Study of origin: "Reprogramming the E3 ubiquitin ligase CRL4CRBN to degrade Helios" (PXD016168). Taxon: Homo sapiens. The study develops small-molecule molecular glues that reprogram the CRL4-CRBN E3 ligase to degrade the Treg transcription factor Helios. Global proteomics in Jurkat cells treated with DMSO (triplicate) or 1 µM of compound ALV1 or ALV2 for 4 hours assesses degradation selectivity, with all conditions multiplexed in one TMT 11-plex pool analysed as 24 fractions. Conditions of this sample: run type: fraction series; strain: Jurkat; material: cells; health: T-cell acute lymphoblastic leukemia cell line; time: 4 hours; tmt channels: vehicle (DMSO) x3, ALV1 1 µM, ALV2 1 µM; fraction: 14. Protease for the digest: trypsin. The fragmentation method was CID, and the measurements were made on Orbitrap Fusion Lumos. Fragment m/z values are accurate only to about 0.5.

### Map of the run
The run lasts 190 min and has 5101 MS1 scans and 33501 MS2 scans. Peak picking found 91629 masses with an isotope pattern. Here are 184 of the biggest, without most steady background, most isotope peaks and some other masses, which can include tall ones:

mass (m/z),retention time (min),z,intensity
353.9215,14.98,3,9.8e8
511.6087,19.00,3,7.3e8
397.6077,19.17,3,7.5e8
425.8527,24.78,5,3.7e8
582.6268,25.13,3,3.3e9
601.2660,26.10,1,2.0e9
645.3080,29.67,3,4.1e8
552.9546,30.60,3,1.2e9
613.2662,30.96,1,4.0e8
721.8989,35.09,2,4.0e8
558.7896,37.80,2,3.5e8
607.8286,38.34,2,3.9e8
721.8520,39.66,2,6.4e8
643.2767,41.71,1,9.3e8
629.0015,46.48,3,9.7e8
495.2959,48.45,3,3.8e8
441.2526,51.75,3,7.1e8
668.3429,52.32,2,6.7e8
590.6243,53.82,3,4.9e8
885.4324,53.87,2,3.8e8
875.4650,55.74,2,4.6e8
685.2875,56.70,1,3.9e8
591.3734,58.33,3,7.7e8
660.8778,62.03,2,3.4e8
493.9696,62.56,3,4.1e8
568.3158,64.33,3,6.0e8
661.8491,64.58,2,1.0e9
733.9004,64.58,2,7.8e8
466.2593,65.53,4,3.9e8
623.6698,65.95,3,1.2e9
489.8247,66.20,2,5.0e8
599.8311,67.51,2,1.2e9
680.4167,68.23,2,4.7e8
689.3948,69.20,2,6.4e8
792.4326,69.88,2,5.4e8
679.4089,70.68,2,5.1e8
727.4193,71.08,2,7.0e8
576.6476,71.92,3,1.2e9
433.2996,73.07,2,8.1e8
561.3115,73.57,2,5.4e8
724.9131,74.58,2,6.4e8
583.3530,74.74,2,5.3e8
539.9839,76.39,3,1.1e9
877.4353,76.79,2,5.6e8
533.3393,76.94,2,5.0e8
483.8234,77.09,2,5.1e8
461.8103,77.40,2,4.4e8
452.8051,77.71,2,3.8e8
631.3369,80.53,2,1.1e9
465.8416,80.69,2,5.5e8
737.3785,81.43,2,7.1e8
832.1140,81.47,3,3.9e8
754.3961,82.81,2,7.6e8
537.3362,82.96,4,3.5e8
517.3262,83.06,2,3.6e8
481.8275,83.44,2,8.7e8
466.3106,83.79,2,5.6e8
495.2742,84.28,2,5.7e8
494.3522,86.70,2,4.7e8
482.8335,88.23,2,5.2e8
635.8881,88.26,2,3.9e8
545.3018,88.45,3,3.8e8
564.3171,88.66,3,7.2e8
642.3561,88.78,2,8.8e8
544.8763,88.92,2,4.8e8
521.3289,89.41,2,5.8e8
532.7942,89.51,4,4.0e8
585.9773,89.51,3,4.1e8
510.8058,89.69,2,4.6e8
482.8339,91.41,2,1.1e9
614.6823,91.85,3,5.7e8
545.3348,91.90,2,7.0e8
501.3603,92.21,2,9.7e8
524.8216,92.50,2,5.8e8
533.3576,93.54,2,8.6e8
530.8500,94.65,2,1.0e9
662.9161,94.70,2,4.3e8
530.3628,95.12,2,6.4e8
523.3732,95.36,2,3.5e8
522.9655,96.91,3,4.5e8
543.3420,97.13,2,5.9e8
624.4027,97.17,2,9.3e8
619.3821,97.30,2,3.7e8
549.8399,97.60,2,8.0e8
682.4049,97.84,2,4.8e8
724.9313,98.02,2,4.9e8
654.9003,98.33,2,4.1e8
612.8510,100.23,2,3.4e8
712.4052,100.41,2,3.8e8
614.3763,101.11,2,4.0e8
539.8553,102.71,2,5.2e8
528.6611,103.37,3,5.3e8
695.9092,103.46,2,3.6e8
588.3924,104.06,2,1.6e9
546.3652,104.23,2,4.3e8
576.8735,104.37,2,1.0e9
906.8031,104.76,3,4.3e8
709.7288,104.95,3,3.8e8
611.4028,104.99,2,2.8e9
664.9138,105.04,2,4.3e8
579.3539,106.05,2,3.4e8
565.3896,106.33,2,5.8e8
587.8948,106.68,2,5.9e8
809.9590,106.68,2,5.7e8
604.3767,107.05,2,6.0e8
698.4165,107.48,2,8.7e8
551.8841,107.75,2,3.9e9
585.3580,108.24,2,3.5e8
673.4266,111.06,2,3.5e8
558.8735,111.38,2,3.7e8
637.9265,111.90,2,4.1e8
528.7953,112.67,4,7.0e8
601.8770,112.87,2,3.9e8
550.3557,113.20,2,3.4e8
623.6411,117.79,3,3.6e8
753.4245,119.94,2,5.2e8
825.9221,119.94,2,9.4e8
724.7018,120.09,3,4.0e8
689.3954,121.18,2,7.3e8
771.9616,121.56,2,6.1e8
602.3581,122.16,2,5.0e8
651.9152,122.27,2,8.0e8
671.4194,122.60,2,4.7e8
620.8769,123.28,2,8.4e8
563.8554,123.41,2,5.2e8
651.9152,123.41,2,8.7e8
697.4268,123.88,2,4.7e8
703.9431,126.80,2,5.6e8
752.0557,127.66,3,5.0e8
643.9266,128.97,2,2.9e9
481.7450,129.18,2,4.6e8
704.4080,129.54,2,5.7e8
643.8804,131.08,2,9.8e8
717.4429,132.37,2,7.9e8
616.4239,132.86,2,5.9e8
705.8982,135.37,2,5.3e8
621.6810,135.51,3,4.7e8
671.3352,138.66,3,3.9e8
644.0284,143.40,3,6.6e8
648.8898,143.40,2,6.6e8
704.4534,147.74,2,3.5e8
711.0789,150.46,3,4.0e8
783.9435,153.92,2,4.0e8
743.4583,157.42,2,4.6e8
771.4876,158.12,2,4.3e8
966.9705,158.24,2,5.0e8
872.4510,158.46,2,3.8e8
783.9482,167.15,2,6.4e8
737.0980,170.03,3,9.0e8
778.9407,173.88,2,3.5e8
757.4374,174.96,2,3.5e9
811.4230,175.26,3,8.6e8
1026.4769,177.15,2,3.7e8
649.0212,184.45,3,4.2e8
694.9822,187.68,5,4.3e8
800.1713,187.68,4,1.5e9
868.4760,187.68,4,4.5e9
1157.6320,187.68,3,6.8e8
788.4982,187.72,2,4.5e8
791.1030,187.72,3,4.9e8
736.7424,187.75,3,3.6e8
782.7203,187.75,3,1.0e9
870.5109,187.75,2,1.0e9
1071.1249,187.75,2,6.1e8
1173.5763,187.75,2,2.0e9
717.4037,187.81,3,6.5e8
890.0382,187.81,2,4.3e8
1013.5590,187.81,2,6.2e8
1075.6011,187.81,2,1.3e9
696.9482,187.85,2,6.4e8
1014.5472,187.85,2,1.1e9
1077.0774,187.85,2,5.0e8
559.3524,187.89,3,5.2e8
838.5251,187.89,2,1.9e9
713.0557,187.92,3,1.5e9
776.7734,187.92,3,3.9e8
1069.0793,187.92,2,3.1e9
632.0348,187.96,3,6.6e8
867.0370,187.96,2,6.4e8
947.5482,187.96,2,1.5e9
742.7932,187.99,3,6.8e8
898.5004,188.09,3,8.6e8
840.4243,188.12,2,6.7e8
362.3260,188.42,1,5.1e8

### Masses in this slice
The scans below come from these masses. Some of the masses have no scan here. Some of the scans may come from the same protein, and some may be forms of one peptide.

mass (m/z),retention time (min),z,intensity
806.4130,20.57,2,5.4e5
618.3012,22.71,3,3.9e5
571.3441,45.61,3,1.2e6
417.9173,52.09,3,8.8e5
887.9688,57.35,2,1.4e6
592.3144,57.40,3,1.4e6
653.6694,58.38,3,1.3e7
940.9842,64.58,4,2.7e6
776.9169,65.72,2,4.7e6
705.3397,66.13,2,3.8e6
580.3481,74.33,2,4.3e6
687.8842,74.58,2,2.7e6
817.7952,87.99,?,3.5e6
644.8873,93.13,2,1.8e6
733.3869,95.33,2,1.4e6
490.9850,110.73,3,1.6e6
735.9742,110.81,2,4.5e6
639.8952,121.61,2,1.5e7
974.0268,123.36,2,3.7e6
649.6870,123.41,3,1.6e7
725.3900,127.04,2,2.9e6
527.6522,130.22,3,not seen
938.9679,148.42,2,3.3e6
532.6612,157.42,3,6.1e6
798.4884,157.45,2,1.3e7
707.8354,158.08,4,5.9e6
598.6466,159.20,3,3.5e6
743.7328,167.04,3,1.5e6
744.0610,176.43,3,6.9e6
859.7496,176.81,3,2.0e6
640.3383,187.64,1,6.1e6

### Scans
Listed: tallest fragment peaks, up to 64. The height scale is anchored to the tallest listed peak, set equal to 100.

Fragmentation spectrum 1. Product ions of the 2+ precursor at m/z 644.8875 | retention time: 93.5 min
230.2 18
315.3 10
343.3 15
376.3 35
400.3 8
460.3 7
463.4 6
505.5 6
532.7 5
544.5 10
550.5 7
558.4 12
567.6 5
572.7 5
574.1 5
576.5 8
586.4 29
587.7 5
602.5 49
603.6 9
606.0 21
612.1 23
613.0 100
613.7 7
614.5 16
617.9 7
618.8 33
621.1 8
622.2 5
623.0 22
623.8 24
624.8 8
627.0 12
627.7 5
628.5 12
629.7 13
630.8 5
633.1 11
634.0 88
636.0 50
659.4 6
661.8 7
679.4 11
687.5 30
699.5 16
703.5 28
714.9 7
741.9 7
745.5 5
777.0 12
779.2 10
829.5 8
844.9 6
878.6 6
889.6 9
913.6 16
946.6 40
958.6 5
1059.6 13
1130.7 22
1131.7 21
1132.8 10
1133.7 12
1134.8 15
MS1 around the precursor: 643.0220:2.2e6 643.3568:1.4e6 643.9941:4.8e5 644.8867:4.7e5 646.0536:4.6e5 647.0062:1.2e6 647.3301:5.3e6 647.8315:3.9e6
Fragment annotation:
y1 +K(tmt) 376.3
y2 +E 505.5
y3 +P 602.5
y4 +T 703.5
y5 +W 889.6
y6 +G 946.6
b1 +(tmt)-I 343.3
b2 +G 400.3
b3 +W 586.4
b4 +T 687.5
b6 +PE 913.6
a1 315.3
a3 558.4
a4 659.4
p-18^2 636.0
y3+i 603.6
Top hit: (tmt)-IGWTPEK(tmt) (0.99)
From: Protein TALPID3 (KIAA0586, Q9BVV6)

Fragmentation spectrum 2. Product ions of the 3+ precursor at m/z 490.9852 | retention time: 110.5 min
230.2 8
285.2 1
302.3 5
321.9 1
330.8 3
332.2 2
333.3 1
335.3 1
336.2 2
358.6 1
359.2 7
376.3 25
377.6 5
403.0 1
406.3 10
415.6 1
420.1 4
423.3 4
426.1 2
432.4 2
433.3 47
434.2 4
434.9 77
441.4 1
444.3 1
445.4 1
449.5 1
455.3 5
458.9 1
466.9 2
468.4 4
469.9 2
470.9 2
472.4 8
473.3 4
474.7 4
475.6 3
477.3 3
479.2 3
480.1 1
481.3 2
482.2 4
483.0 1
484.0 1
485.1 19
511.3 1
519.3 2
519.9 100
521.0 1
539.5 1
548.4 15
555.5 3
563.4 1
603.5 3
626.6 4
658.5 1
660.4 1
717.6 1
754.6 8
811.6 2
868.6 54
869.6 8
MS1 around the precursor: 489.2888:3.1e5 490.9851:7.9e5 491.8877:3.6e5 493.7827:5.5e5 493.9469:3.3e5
Fragment annotation:
y1 +K(tmt) 376.3
y2 +G 433.3
y4 +LG 603.5
y4^2 302.3
y5^2 +G 330.8
y7^2 +QG 423.3
b3 +(tmt)-ILV 555.5
b4 +A 626.6
b5 +Q 754.6
b6 +G 811.6
b6^2 406.3
b7 +G 868.6
b7^2 434.9
b9^2 +LG 519.9
b10^2 +G 548.4
y3-18 472.4
p-18^3 485.1
y2+i 434.2
b7+i 869.6
Top hit: (tmt)-ILVAQGGLGGK(tmt) (0.99)
From: GTP-binding protein 10 (GTPBP10, A4D1E9)

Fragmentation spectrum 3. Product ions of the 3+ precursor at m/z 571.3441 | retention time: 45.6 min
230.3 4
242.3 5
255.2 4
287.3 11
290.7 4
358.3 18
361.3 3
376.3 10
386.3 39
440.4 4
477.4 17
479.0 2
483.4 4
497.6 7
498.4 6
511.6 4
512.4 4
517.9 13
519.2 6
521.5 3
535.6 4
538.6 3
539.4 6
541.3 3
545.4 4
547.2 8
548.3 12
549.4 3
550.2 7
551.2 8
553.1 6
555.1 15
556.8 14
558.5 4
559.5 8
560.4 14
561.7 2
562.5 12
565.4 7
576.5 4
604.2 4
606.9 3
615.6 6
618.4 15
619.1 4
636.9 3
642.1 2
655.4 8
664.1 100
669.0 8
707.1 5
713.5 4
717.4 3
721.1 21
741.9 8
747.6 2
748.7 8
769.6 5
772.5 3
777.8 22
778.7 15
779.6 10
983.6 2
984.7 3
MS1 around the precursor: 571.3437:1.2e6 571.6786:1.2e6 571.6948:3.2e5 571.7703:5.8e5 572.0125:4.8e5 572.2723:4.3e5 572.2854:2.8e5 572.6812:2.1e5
Fragment annotation:
y4 440.4
y13^2 664.1
y14^2 +V 713.5
b1 +(tmt)-G 287.3
b2 +V 386.3
b3 +P 483.4
b11^2 636.9
b13^2 +PA 721.1
b14^2 +P 769.6
b4-18 562.5
a2 358.3
Top hit: (tmt)-GVPPPPTVR(me)GAPAPR (0.80)
From: KH domain-containing, RNA-binding, signal transduction-associated protein 1 (KHDRBS1, Q07666), if the peptide is right

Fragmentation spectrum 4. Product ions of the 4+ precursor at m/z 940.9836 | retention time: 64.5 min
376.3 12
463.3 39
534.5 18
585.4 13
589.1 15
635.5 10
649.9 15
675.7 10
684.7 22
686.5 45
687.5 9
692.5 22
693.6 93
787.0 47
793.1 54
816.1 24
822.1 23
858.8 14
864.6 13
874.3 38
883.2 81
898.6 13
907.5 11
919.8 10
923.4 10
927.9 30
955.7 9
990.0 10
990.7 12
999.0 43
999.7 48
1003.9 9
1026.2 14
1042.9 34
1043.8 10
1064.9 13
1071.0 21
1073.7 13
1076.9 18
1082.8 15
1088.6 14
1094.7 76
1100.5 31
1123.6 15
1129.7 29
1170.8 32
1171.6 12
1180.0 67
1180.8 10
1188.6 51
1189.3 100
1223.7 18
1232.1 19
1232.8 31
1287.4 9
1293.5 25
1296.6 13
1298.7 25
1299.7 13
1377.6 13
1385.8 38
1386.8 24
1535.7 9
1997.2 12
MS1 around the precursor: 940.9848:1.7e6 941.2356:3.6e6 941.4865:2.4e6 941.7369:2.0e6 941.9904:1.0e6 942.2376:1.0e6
Fragment annotation:
y1 +K(tmt) 376.3
y2 +S 463.3
y3 +A 534.5
y4 +T 635.5
y5 +G 692.5
y7 +SQ 907.5
y16^2 883.2
y18^2 +QL 1003.9
y20^2 +GT 1082.8
y22^3 +PD 793.1
y23^2 +S 1232.1
y23^3 822.1
y24^2 +Q 1296.6
y24^3 864.6
y29^3 1026.2
b3 +(tmt)-VQQ 585.4
b4 +T 686.5
b6 +PD 898.6
b9 +GSQ 1170.8
b10 +Q 1298.7
b10^2 649.9
b11 +S 1385.8
b17^2 999.0
b23^2 1293.5
b25^2 +PA 1377.6
b28^2 +TSQ 1535.7
y20-18^2 1073.7
y24-18^2 1287.4
b17-18^2 990.0
y10^2 or y16^3 589.1
b4+i 687.5
b9+i 1171.6
b10+i 1299.7
Top hit: (tmt)-VQQTPDGSQQSPDGTQLPSGHPLPATSQGTASK(tmt) (0.99)
From: 5-aminolevulinate synthase, non-specific, mitochondrial (ALAS1, P13196)

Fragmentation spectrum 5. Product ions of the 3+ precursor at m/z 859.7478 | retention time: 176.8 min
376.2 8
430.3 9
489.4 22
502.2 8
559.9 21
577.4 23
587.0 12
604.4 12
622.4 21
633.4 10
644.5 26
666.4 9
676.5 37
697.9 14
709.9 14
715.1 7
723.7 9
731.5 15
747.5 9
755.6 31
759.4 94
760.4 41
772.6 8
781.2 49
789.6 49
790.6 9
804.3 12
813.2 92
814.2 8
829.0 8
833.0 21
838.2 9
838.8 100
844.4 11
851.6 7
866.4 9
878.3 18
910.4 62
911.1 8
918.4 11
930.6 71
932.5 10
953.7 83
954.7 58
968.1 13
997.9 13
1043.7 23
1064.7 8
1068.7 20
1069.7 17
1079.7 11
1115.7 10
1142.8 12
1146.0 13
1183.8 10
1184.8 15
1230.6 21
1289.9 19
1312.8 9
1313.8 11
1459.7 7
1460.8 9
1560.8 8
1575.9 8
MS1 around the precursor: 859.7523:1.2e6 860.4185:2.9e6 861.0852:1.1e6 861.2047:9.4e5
Fragment annotation:
y5 644.5
y8 +PLV 953.7
y9 +D 1068.7
y10 +D 1183.8
y11 +E 1312.8
y12 +F 1459.7
y15^2 +PM(ox)D 910.4
b3 +(tmt)-NMF 622.4
b4 +H 759.4
b6^2 +PM(ox) 502.2
b7^2 +D 559.9
b8^2 +F 633.4
b9^2 +E 697.9
b10^2 +D 755.6
b11^2 +D 813.2
b13^2 +PL 918.4
b3-18 604.4
a4 731.5
b4+i 760.4
y8+i 954.7
y9+i 1069.7
Top hit: (tmt)-NMFHPM(ox)DFEDDPLVLNEIR (0.98)
From: 17S U2 SnRNP complex component HTATSF1 (HTATSF1, O43719)

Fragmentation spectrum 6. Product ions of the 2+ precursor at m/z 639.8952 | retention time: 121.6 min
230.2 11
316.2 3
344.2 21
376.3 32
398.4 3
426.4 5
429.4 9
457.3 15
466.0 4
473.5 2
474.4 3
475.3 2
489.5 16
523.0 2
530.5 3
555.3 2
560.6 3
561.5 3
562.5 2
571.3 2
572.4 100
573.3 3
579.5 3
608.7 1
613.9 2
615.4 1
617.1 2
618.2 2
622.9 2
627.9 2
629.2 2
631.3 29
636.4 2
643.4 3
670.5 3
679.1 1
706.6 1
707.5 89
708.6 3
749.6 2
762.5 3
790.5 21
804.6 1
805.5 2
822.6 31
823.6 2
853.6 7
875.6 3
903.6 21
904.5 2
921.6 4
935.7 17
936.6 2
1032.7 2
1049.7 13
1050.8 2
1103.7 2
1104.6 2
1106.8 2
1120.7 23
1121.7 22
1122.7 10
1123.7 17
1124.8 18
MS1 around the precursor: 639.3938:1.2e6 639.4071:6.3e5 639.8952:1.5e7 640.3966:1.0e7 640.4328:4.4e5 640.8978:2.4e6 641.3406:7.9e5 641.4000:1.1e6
Fragment annotation:
y1 +K(tmt) 376.3
y2 +I 489.5
y4 +AF 707.5
y5 +D 822.6
y6 +I 935.7
b1 +(tmt)-N 344.2
b2 +I 457.3
b3 +D 572.4
b4 +A 643.4
b5 +F 790.5
b6 +I 903.6
b3-17 555.3
a1 316.2
a2 429.4
a5 762.5
a6 875.6
p-18^2 631.3
b3+i 573.3
y4+i 708.6
y5+i 823.6
b6+i 904.5
y6+i 936.6
Top hit: (tmt)-NIDAFIK(tmt) (0.50) / (tmt)-NLDAFIK(tmt) (0.50)
The sequence fits with Ile and with Leu.
From: Dynein axonemal heavy chain 9 (DNAH9, Q9NYC9) (or a close relative)

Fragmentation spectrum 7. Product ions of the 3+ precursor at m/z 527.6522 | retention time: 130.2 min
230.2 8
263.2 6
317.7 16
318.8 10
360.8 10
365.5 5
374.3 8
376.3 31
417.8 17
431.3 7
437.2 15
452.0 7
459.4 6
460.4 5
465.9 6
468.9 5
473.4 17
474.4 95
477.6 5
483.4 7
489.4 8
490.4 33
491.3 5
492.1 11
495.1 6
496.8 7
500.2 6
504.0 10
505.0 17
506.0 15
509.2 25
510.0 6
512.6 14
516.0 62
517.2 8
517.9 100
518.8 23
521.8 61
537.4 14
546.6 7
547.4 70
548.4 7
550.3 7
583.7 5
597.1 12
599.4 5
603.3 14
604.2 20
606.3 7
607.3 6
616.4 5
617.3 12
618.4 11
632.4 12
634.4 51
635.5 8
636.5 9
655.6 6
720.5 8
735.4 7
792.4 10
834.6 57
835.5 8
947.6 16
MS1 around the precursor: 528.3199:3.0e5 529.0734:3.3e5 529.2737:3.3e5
Fragment annotation:
y1 +K(tmt) 376.3
y2 +N 490.4
y3 +G 547.4
y4 +S 634.4
y4^2 317.7
y5^2 +L 374.3
y6^2 +N 431.3
b4 720.5
b4^2 360.8
b5 +N 834.6
b5^2 417.8
b6 +L 947.6
b6^2 474.4
b7^2 +S 517.9
b9^2 +GN 603.3
y2-17 473.4
y4-18 616.4
y4-17 617.3
b8-18^2 537.4
p-18^3 521.8
y2+i 491.3
y3+i 548.4
y4+i 635.5
b5+i 835.5
Top hit: (tmt)-LTYLNLSGNK(tmt) (0.99)
From: Acidic leucine-rich nuclear phosphoprotein 32 family member E (ANP32E, Q9BTT0)

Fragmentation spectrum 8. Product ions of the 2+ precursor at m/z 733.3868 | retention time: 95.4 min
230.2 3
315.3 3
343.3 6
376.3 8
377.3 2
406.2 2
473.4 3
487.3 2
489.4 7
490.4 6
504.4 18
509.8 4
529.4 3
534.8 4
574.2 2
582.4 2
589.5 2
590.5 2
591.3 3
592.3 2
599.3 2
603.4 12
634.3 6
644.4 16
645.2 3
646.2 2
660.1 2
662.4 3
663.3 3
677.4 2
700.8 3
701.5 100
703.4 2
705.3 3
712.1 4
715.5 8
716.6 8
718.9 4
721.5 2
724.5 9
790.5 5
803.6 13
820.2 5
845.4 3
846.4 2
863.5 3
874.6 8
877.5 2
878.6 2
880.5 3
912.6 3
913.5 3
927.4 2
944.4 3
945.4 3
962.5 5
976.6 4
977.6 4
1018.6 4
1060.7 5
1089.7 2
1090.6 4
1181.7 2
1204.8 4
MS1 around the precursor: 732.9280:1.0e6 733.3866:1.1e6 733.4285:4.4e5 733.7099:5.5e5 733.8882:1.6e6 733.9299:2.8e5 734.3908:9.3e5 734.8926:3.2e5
Fragment annotation:
y1 +K(tmt) 376.3
y2 +Q 504.4
y3 +V 603.4
y4 +L 716.6
y5 +S 803.6
y6 +A 874.6
y7 +W 1060.7
y9 +GS 1204.8
b4 406.2
b6 +WA 663.3
b8 +SL 863.5
b9 +V 962.5
b10 +Q 1090.6
y2-17 487.3
b5-18 574.2
b8-18 845.4
b9-18 944.4
p-18^2 724.5
y1+i 377.3
Top hit: NM(ox)GSWASLVQK(tmt) (0.99)
From: Bromodomain-containing protein 4 (BRD4, O60885)

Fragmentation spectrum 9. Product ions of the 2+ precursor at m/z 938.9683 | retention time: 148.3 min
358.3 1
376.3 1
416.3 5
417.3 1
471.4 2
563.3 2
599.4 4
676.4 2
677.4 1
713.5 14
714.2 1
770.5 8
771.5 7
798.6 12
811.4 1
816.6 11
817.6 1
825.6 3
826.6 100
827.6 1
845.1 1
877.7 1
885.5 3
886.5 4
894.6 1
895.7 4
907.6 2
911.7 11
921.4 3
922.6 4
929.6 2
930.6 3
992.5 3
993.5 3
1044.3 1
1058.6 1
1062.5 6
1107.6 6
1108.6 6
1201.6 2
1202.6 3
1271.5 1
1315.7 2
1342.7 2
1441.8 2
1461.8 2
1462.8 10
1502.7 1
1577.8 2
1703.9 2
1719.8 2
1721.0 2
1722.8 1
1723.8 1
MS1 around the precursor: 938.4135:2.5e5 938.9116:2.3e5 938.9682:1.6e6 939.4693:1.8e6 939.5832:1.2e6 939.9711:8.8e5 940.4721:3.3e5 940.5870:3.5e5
Fragment annotation:
y6 770.5
y7 +D 885.5
b2 +(tmt)-AD 416.3
b3 +F 563.3
b4 +L 676.4
b7 +SND 992.5
b8 +D 1107.6
b2+i 417.3
b4+i 677.4
Top hit: (tmt)-ADFLSNDDYAVYVR (0.90)
From: E3 ubiquitin-protein ligase HERC2 (HERC2, O95714)

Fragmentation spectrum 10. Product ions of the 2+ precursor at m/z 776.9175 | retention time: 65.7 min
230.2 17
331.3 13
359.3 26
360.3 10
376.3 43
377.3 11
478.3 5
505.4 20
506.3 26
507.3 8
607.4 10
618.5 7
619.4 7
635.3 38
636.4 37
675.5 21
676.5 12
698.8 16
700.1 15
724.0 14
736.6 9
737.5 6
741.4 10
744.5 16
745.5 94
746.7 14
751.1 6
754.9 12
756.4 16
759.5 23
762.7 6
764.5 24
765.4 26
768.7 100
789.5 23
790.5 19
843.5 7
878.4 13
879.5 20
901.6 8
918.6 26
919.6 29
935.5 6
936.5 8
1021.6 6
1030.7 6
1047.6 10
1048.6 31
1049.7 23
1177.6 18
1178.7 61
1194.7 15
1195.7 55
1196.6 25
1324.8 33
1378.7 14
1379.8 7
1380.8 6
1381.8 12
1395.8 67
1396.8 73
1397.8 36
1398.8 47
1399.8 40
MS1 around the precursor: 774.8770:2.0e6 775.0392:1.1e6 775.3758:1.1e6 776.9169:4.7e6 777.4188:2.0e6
Fragment annotation:
y1 +K(tmt) 376.3
y2 +E 505.4
y3 +L 618.5
y4 +G 675.5
y5 +N 789.5
y6 +E 918.6
y7 +E 1047.6
y8 +F 1194.7
b1 +(tmt)-E 359.3
b2 +F 506.3
b3 +E 635.3
b4 +E 764.5
b5 +N 878.4
b6 +G 935.5
b7 +L 1048.6
b8 +E 1177.6
y6-17 901.6
a1 331.3
a2 478.3
a3 607.4
y1+i 377.3
b2+i 507.3
y4+i 676.5
b7+i 1049.7
Top hit: (tmt)-EFEENGLEK(tmt) (0.99)
From: 17S U2 SnRNP complex component HTATSF1 (HTATSF1, O43719)

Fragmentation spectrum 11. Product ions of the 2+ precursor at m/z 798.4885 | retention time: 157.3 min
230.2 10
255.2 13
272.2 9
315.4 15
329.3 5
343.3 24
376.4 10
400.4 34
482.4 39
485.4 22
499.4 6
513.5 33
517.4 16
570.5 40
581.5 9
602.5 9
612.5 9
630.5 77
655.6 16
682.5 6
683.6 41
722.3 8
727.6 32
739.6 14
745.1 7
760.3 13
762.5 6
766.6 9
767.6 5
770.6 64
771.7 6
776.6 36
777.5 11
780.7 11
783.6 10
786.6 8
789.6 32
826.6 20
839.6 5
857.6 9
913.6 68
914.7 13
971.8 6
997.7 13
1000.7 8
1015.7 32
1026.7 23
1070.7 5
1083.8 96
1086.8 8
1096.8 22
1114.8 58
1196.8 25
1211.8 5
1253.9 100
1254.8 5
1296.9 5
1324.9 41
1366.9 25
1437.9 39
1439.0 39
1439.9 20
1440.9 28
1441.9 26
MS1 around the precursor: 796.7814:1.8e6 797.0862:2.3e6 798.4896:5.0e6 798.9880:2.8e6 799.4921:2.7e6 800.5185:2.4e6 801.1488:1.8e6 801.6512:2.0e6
Fragment annotation:
y2 +PR 272.2
y4 +PI 482.4
y5 +V 581.5
y6 +T 682.5
y7 +G 739.6
y8 +S 826.6
y9 +S 913.6
y10 +I 1026.7
y11 +G 1083.8
y12 +L 1196.8
y13 +G 1253.9
b1 +(tmt)-L 343.3
b2 +G 400.4
b3 +L 513.5
b4 +G 570.5
b5 +I 683.6
b6 +S 770.6
b7 +S 857.6
b8 +G 914.7
b9 +T 1015.7
b10 +V 1114.8
b11 +P 1211.8
b12 +I 1324.9
y2-17 255.2
b7-18 839.6
b9-18 997.7
b10-18 1096.8
a1 315.4
a3 485.4
a5 655.6
a10 1086.8
a12 1296.9
p-18^2 789.6
b6+i 771.7
y13+i 1254.8
Top hit: (tmt)-LGLGISSGTVPIPR (0.99)
From: E3 ubiquitin-protein ligase HERC2 (HERC2, O95714)

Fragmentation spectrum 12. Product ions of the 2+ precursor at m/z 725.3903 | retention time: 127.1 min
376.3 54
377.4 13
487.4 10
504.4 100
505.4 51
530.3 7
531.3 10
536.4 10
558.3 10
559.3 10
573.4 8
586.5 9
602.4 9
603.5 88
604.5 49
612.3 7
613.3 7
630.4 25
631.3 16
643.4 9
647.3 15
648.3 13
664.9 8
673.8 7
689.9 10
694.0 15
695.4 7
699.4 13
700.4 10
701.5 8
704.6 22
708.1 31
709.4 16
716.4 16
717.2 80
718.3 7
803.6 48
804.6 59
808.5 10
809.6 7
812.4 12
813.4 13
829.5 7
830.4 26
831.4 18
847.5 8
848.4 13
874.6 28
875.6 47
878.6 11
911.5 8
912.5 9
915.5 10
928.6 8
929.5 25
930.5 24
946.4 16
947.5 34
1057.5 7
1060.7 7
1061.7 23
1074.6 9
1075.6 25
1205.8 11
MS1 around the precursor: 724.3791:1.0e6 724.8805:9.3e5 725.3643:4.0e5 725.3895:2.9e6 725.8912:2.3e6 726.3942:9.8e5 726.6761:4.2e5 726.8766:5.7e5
Relative to scan 8, this peptide measures about 15.99 Da lighter. Recurring here: scan 8's y1, y2, y3, y5, y6 and y7. Shifted by that mass: scan 8's b6 to 647.3, b8 to 847.5, b9 to 946.4, b10 to 1074.6.
Fragment annotation:
y1 +K(tmt) 376.3
y2 +Q 504.4
y3 +V 603.5
y5 +SL 803.6
y6 +A 874.6
y7 +W 1060.7
b6 647.3
b8 +SL 847.5
b9 +V 946.4
b10 +Q 1074.6
y2-17 487.4
b5-18 558.3
b5-17 559.3
b6-17 630.4
b8-18 829.5
b8-17 830.4
b9-18 928.6
b9-17 929.5
b10-17 1057.5
y1+i 377.4
Top hit: NMGSWASLVQK(tmt) (0.99)
From: Bromodomain-containing protein 4 (BRD4, O60885)

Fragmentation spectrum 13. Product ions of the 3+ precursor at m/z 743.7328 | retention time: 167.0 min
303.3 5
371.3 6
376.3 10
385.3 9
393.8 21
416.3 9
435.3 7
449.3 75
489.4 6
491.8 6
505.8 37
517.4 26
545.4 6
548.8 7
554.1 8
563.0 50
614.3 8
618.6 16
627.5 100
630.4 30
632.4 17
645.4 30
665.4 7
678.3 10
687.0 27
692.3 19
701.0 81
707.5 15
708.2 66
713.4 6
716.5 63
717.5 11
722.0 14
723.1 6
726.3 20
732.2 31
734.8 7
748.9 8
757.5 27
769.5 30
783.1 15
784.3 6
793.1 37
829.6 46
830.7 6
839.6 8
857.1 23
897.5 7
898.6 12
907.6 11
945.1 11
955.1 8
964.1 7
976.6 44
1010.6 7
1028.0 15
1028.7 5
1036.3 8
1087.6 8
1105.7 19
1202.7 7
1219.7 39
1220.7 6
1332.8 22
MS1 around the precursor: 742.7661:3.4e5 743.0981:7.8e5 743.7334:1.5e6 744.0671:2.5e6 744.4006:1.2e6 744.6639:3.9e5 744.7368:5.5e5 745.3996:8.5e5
Fragment annotation:
y2 +QR 303.3
y3 +L 416.3
y4 +T 517.4
y5 +Q 645.4
y6 +A 716.5
y7 +L 829.6
y8 +F 976.6
y9 +E 1105.7
y10 +N 1219.7
y11 +L 1332.8
b3 +(tmt)-DLS 545.4
b4 +S 632.4
b5 +H 769.5
b5^2 385.3
b6 +Q 897.5
b6^2 449.3
b7 +L 1010.6
b7^2 505.8
b8^2 +N 563.0
b9^2 +E 627.5
b10^2 +F 701.0
b11^2 +L 757.5
b12^2 +A 793.1
b13^2 +Q 857.1
b14^2 +T 907.6
b15^2 +L 964.1
b16^2 +Q 1028.0
y9-18 1087.6
y10-17 1202.7
y12-18^2 722.0
b4-18 614.3
b9-18^2 618.6
b14-18^2 898.6
b15-18^2 955.1
y6+i 717.5
y7+i 830.7
y10+i 1220.7
Top hit: (tmt)-DLSSHQLNEFLAQTLQR (0.99)
From: Leukotriene A-4 hydrolase (LTA4H, P09960)

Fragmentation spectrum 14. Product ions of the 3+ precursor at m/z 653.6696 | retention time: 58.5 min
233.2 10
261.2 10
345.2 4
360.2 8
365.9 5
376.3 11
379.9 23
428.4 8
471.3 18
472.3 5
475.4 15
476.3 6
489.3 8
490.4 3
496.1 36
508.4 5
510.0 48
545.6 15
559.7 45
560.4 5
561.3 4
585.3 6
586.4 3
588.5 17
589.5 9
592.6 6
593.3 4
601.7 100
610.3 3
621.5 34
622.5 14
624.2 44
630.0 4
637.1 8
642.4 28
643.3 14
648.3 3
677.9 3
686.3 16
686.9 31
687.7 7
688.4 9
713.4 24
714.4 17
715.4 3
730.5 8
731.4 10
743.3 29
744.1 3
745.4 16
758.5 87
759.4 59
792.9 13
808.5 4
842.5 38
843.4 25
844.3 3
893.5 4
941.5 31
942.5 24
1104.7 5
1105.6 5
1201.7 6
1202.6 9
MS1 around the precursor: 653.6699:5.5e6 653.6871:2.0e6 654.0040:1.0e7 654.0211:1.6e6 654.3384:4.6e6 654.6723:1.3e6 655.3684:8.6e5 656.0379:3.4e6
Fragment annotation: none
Top hit: not identified

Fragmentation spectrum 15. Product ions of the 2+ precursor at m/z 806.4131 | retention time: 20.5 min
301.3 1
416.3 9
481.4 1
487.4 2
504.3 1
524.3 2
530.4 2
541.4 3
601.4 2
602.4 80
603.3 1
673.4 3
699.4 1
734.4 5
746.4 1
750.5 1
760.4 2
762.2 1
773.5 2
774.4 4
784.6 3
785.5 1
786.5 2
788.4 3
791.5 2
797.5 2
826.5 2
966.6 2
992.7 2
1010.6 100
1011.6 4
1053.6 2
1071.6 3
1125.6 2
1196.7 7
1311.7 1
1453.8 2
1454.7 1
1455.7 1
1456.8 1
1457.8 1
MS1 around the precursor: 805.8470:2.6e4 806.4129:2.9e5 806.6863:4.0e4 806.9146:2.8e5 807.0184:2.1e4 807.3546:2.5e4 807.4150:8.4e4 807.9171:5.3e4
Fragment annotation:
y5 541.4
y8 +PTS 826.5
y10 +PS 1010.6
y11 +D 1125.6
y12 +A 1196.7
b1 +(tmt)-A 301.3
b2 +D 416.3
b3 +A 487.4
b4 +D 602.4
b5 +P 699.4
b6 +S 786.5
b9 +PTS 1071.6
y5-17 524.3
y10-18 992.7
b8-18 966.6
b9-18 1053.6
p-18^2 797.5
b4+i 603.3
y10+i 1011.6
Top hit: (tmt)-ADADPSPTSPPTAR (0.99)
From: Uridine-cytidine kinase-like 1 (UCKL1, Q9NWZ5)

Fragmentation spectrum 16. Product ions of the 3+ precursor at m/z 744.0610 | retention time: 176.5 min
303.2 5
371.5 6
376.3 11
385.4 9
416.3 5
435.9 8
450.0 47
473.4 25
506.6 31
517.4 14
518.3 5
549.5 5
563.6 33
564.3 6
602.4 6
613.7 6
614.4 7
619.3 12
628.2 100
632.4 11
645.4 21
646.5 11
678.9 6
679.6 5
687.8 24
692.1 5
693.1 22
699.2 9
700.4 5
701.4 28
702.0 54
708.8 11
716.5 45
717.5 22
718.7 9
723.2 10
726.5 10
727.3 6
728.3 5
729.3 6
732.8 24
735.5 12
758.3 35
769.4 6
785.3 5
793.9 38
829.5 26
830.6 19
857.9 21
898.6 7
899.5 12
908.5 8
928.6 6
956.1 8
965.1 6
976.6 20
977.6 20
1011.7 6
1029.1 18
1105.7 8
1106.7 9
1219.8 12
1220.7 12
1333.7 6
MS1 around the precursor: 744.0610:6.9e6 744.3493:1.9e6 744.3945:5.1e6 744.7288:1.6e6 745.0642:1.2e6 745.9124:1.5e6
Compared with scan 13, the neutral mass is about 0.98 Da heavier. The peaks in common include scan 13's y3, y4, y5, y6, y7, y8, y9 and y10.
Fragment annotation:
y2 +QR 303.2
y3 +L 416.3
y4 +T 517.4
y5 +Q 645.4
y6 +A 716.5
y7 +L 829.5
y8 +F 976.6
y9 +E 1105.7
y10 +N 1219.8
b4 632.4
b5 +H 769.4
b5^2 385.4
b6 +Q(deam) 898.6
b6^2 450.0
b7 +L 1011.7
b7^2 506.6
b8^2 +N 563.6
b9^2 +E 628.2
b10^2 +F 701.4
b11^2 +L 758.3
b12^2 +A 793.9
b13^2 +Q 857.9
b4-18 614.4
y4+i 518.3
y5+i 646.5
y6+i 717.5
Top hit: (tmt)-DLSSHQ(deam)LNEFLAQTLQR (0.90) / (tmt)-DLSSHQLN(deam)EFLAQTLQR (0.10)
Same sequence; the site is what is uncertain.
From: Leukotriene A-4 hydrolase (LTA4H, P09960)

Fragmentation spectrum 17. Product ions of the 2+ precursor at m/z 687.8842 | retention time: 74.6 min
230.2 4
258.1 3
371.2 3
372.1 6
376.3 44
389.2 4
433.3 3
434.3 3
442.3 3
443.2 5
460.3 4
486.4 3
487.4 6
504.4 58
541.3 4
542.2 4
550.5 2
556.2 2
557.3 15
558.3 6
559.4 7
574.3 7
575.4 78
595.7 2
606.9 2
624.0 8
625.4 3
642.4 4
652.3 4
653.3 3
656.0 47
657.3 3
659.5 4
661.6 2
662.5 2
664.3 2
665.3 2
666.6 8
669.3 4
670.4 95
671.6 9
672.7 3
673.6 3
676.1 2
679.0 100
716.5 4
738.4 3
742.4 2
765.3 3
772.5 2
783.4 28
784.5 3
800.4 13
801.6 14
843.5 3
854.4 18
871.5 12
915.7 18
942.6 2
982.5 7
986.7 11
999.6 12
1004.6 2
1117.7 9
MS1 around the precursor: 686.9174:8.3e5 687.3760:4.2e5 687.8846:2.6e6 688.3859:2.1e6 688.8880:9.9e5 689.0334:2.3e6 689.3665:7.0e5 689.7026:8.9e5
Fragment annotation:
y1 +K(tmt) 376.3
y2 +Q 504.4
y3 +A 575.4
y5 +IL 801.6
y6 +N 915.7
y7 +A 986.7
y8 +M 1117.7
y8^2 559.4
y9^2 +E 624.0
b3 +QEM 389.2
b4 +A 460.3
b5 +N 574.3
b7 +IL 800.4
b8 +A 871.5
b9 +Q 999.6
y2-18 486.4
y2-17 487.4
b3-18 371.2
b3-17 372.1
b4-18 442.3
b4-17 443.2
b5-18 556.2
b5-17 557.3
b6-18 669.3
b7-17 783.4
b8-17 854.4
b9-17 982.5
a2 230.2
a7 772.5
a8 843.5
b6-17 or y4-18 670.4
p-18^2 679.0
b5-17+i 558.3
Top hit: QEMANILAQK(tmt) (0.99)
From: Engulfment and cell motility protein 1 (ELMO1, Q92556)

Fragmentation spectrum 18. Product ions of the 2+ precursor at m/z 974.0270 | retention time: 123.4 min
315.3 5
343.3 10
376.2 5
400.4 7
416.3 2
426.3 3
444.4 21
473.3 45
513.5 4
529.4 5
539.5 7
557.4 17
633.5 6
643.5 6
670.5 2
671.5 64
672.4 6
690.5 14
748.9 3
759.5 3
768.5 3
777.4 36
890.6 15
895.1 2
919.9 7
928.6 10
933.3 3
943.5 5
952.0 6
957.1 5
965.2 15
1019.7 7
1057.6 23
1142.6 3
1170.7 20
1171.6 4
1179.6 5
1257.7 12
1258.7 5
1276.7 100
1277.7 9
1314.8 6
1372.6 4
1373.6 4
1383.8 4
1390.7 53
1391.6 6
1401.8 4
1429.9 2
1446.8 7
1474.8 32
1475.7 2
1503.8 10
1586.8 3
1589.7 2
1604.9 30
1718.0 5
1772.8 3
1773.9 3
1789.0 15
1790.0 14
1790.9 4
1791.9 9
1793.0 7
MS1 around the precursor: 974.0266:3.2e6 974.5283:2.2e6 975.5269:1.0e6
Fragment annotation:
y1 +K(tmt) 376.2
y2 +P 473.3
y3 +C(cam) 633.5
y4 +G 690.5
y5 +S 777.4
y6 +I 890.6
y7 +E 1019.7
y8 +C(cam) 1179.6
y9 +P 1276.7
y10 +N 1390.7
y11 +I 1503.8
y12 +T 1604.9
b1 +(tmt)-L 343.3
b2 +T 444.4
b3 +I 557.4
b4 +N 671.5
b5 +P 768.5
b6 +C(cam) 928.6
b7 +E 1057.6
b8 +I 1170.7
b9 +S 1257.7
b10 +G 1314.8
b11 +C(cam) 1474.8
y5-18 759.5
y12-18 1586.8
b2-18 426.3
b3-18 539.5
a1 315.3
a2 416.3
a3 529.4
a4 643.5
a8 1142.6
a11 1446.8
p-18^2 965.2
b8+i 1171.6
y9+i 1277.7
y10+i 1391.6
b11+i 1475.7
Top hit: (tmt)-LTINPC(cam)EISGC(cam)PK(tmt) (0.99)
From: Proteasome activator complex subunit 4 (PSME4, Q14997)

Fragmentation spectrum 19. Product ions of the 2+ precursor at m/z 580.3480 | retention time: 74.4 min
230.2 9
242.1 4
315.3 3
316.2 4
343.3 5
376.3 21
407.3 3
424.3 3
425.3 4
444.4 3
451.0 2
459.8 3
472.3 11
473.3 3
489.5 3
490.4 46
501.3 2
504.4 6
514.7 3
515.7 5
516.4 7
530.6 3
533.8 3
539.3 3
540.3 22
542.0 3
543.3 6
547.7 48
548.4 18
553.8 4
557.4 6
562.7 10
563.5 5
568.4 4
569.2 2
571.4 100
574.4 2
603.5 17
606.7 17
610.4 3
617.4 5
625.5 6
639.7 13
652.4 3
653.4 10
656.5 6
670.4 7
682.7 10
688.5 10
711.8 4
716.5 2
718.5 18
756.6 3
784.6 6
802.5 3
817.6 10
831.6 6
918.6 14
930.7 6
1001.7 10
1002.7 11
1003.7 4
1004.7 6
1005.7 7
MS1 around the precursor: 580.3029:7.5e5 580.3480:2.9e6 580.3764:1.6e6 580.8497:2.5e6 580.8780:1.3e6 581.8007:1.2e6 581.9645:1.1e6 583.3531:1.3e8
Fragment annotation:
y1 +K(tmt) 376.3
y2 +N 490.4
y3 +I 603.5
y4 +D 718.5
y5 +L 831.6
y6 +S 918.6
y6^2 459.8
b2 +QL 242.1
b5 +SLD 557.4
b6 +I 670.4
b7 +N 784.6
y2-18 472.3
b4-18 424.3
b4-17 425.3
b5-18 539.3
b5-17 540.3
b6-18 652.4
b6-17 653.4
p-18^2 571.4
Top hit: QLSLDINK(tmt) (0.99)
From: Bromodomain-containing protein 4 (BRD4, O60885) (or a close relative)

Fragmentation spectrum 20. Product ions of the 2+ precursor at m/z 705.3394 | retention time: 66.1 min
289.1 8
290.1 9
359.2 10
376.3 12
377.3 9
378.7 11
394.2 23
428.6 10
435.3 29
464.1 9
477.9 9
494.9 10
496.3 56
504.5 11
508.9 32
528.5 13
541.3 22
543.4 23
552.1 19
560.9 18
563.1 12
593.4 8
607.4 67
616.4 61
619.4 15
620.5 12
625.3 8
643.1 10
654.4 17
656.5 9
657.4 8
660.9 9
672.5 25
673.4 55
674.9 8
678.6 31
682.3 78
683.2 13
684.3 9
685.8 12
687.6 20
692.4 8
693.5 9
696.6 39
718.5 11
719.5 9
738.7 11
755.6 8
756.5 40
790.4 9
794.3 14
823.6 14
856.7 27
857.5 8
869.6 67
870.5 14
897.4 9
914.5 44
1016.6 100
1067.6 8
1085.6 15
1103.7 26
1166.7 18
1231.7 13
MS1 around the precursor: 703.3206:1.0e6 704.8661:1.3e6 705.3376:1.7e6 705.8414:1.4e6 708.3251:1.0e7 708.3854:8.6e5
Fragment annotation:
y3 +SQC(cam) 394.2
y4 +F 541.3
y5 +L 654.4
y7 +PY 914.5
b1 +(tmt)-E 359.2
b2 +H 496.3
b3 +P 593.4
b4 +Y 756.5
b5 +L 869.6
b6 +F 1016.6
b6^2 508.9
b7 +S 1103.7
b8 +Q 1231.7
b8^2 616.4
y2-18 289.1
y2-17 290.1
y7-17 897.4
b7-18 1085.6
p-18^2 696.6
b5+i 870.5
Top hit: (tmt)-EHPYLFSQC(cam) (0.99)
From: Leukotriene A-4 hydrolase (LTA4H, P09960)

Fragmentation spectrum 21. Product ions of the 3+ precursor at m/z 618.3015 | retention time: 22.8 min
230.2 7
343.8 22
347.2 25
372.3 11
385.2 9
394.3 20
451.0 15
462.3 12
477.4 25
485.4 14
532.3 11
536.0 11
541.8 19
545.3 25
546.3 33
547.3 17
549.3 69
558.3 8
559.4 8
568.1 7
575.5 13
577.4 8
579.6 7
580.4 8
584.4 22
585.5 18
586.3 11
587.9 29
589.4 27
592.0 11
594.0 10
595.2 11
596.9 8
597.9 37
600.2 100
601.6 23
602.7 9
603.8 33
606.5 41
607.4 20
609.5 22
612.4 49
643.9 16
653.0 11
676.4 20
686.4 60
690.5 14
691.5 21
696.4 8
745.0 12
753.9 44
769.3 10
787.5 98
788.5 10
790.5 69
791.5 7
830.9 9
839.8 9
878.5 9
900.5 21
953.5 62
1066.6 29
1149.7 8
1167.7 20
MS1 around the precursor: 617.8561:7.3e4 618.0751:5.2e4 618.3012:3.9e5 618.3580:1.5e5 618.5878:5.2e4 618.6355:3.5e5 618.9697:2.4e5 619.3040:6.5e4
Fragment annotation:
y3 +TAR 347.2
y4 +D 462.3
y5 +S 549.3
y6 +H 686.4
y6^2 343.8
y7 +T 787.5
y7^2 394.3
y8 +L 900.5
y8^2 451.0
y10^2 +NY 589.4
b4 676.4
b5 +N 790.5
b6 +Y 953.5
b7 +L 1066.6
b8 +T 1167.7
b8^2 584.4
b9^2 +H 653.0
b10^2 +S 696.4
b11^2 +D 753.9
b13^2 +TA 839.8
y10-18^2 580.4
b8-18 1149.7
b8-18^2 575.5
b9-18^2 643.9
b11-18^2 745.0
y9^2 or y5-17 532.3
p-18^3 612.4
y7+i 788.5
b5+i 791.5
Top hit: (tmt)-TSEENYLTHSDTAR (0.99)
From: tRNA (adenine(37)-N6)-methyltransferase (TRMO, Q9BU70)

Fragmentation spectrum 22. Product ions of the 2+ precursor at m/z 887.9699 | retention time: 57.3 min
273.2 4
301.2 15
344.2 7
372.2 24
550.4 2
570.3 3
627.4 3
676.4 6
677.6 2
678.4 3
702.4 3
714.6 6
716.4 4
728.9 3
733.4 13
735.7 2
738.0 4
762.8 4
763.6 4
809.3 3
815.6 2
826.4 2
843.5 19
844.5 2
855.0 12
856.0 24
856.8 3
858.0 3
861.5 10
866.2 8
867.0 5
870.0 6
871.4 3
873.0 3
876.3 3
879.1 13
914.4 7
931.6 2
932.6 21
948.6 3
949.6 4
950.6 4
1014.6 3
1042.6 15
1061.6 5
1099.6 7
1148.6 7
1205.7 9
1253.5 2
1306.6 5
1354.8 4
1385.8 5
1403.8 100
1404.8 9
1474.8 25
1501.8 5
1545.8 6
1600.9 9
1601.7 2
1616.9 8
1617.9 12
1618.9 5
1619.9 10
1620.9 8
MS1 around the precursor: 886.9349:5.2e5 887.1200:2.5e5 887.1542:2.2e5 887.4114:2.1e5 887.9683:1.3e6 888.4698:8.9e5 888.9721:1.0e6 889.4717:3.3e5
Fragment annotation:
y6 676.4
y7 +G 733.4
y8 +Q 861.5
y9 +A 932.6
y10 +E 1061.6
y11 +S 1148.6
y12 +G 1205.7
y13 +T 1306.6
y14 +P 1403.8
y14^2 702.4
y15 +A 1474.8
y15^2 738.0
b1 +(tmt)-A 301.2
b2 +A 372.2
b4 +PT 570.3
b5 +G 627.4
b6 +S 714.6
b7 +E 843.5
b9 +AQ 1042.6
b10 +G 1099.6
b13 +PSA 1354.8
b14 +F 1501.8
b15 +V 1600.9
y7-17 716.4
y14-18 1385.8
a1 273.2
a2 344.2
a7 815.6
a9 1014.6
p-18^2 879.1
y6+i 677.6
y14+i 1404.8
b15+i 1601.7
Top hit: (tmt)-AAPTGSEAQGPSAFVR (0.99)
From: Inositol-trisphosphate 3-kinase B (ITPKB, P27987)

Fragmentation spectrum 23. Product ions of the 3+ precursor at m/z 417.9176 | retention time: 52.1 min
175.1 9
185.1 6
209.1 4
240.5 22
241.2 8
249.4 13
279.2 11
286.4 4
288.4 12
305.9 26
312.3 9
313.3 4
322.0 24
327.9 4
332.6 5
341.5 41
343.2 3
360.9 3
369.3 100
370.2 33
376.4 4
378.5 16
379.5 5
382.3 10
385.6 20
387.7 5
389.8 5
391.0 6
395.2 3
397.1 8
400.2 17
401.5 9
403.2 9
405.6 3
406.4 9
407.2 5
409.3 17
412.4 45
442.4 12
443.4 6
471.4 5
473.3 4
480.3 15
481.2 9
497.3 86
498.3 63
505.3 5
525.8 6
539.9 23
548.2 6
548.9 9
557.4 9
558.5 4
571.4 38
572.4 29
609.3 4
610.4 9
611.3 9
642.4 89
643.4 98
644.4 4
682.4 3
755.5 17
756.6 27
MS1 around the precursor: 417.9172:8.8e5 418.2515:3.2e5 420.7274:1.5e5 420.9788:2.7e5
Fragment annotation:
y1 +R 175.1
y2 +H 312.3
y3 +G 369.3
y3^2 185.1
y4 +Q 497.3
y4^2 249.4
y5 +L 610.4
y5^2 305.9
y6^2 +A 341.5
b1 +(tmt)-L 343.2
b2 +V 442.4
b3 +E 571.4
b4 +A 642.4
b4^2 322.0
b5 +L 755.5
b5^2 378.5
y4-17 480.3
y3+i 370.2
Top hit: (tmt)-LVEALQGHR (0.99)
From: E3 ubiquitin-protein ligase HERC2 (HERC2, O95714)

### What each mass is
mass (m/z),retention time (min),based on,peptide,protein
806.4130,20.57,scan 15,(tmt)-ADADPSPTSPPTAR,UCKL1
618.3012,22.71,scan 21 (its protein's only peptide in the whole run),(tmt)-TSEENYLTHSDTAR,TRMO (rests on one peptide)
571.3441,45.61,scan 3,(tmt)-GVPPPPTVR(me)GAPAPR (uncertain),"KHDRBS1, if the peptide is right"
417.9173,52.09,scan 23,(tmt)-LVEALQGHR,HERC2
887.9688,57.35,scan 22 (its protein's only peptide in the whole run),(tmt)-AAPTGSEAQGPSAFVR,ITPKB (rests on one peptide)
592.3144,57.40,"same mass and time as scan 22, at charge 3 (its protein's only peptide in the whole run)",(tmt)-AAPTGSEAQGPSAFVR,ITPKB (rests on one peptide)
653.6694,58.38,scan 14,unknown,-
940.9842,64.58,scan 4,(tmt)-VQQTPDGSQQSPDGTQLPSGHPLPATSQGTASK(tmt),ALAS1
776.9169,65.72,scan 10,(tmt)-EFEENGLEK(tmt),HTATSF1
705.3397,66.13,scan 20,(tmt)-EHPYLFSQC(cam),LTA4H
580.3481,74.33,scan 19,QLSLDINK(tmt),BRD4 (or a close relative)
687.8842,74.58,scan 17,QEMANILAQK(tmt),ELMO1
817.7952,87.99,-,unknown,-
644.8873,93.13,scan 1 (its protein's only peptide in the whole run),(tmt)-IGWTPEK(tmt),KIAA0586 (rests on one peptide)
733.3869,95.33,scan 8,NM(ox)GSWASLVQK(tmt),BRD4
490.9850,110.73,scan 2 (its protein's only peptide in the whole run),(tmt)-ILVAQGGLGGK(tmt),GTPBP10 (rests on one peptide)
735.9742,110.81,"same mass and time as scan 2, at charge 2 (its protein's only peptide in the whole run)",(tmt)-ILVAQGGLGGK(tmt),GTPBP10 (rests on one peptide)
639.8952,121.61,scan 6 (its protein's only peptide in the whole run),(tmt)-NIDAFIK(tmt) (I or L uncertain),DNAH9 (or a close relative) (rests on one peptide)
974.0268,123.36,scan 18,(tmt)-LTINPC(cam)EISGC(cam)PK(tmt),PSME4
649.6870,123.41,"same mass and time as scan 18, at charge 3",(tmt)-LTINPC(cam)EISGC(cam)PK(tmt),PSME4
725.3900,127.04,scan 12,NMGSWASLVQK(tmt),BRD4
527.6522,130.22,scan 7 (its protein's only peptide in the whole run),(tmt)-LTYLNLSGNK(tmt),ANP32E (rests on one peptide)
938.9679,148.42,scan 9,(tmt)-ADFLSNDDYAVYVR,HERC2
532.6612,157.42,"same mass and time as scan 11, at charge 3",(tmt)-LGLGISSGTVPIPR,HERC2
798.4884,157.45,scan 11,(tmt)-LGLGISSGTVPIPR,HERC2
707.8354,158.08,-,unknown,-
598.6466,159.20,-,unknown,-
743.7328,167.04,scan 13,(tmt)-DLSSHQLNEFLAQTLQR,LTA4H
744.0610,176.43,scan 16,(tmt)-DLSSHQ(deam)LNEFLAQTLQR (site uncertain),LTA4H
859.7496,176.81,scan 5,(tmt)-NMFHPM(ox)DFEDDPLVLNEIR,HTATSF1
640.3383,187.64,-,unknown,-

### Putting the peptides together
- Scans 5 and 10: 2 peptides of 17S U2 SnRNP complex component HTATSF1 (HTATSF1, O43719). These scans cover residues 270-288 and 564-572 of its 755 residues.
- Scans 8, 12 and 19: 2 peptides of Bromodomain-containing protein 4 (BRD4, O60885). These scans cover residues 617-624 and 1198-1208 of its 1362 residues. 1 of the peptides could also come from a close relative.
- Scans 9, 11 and 23: 3 peptides of E3 ubiquitin-protein ligase HERC2 (HERC2, O95714). These scans cover residues 2555-2568, 3024-3037 and 4136-4144 of its 4834 residues.
- Scans 13, 16 and 20: 2 peptides of Leukotriene A-4 hydrolase (LTA4H, P09960). These scans cover residues 128-136 and 494-510 of its 611 residues.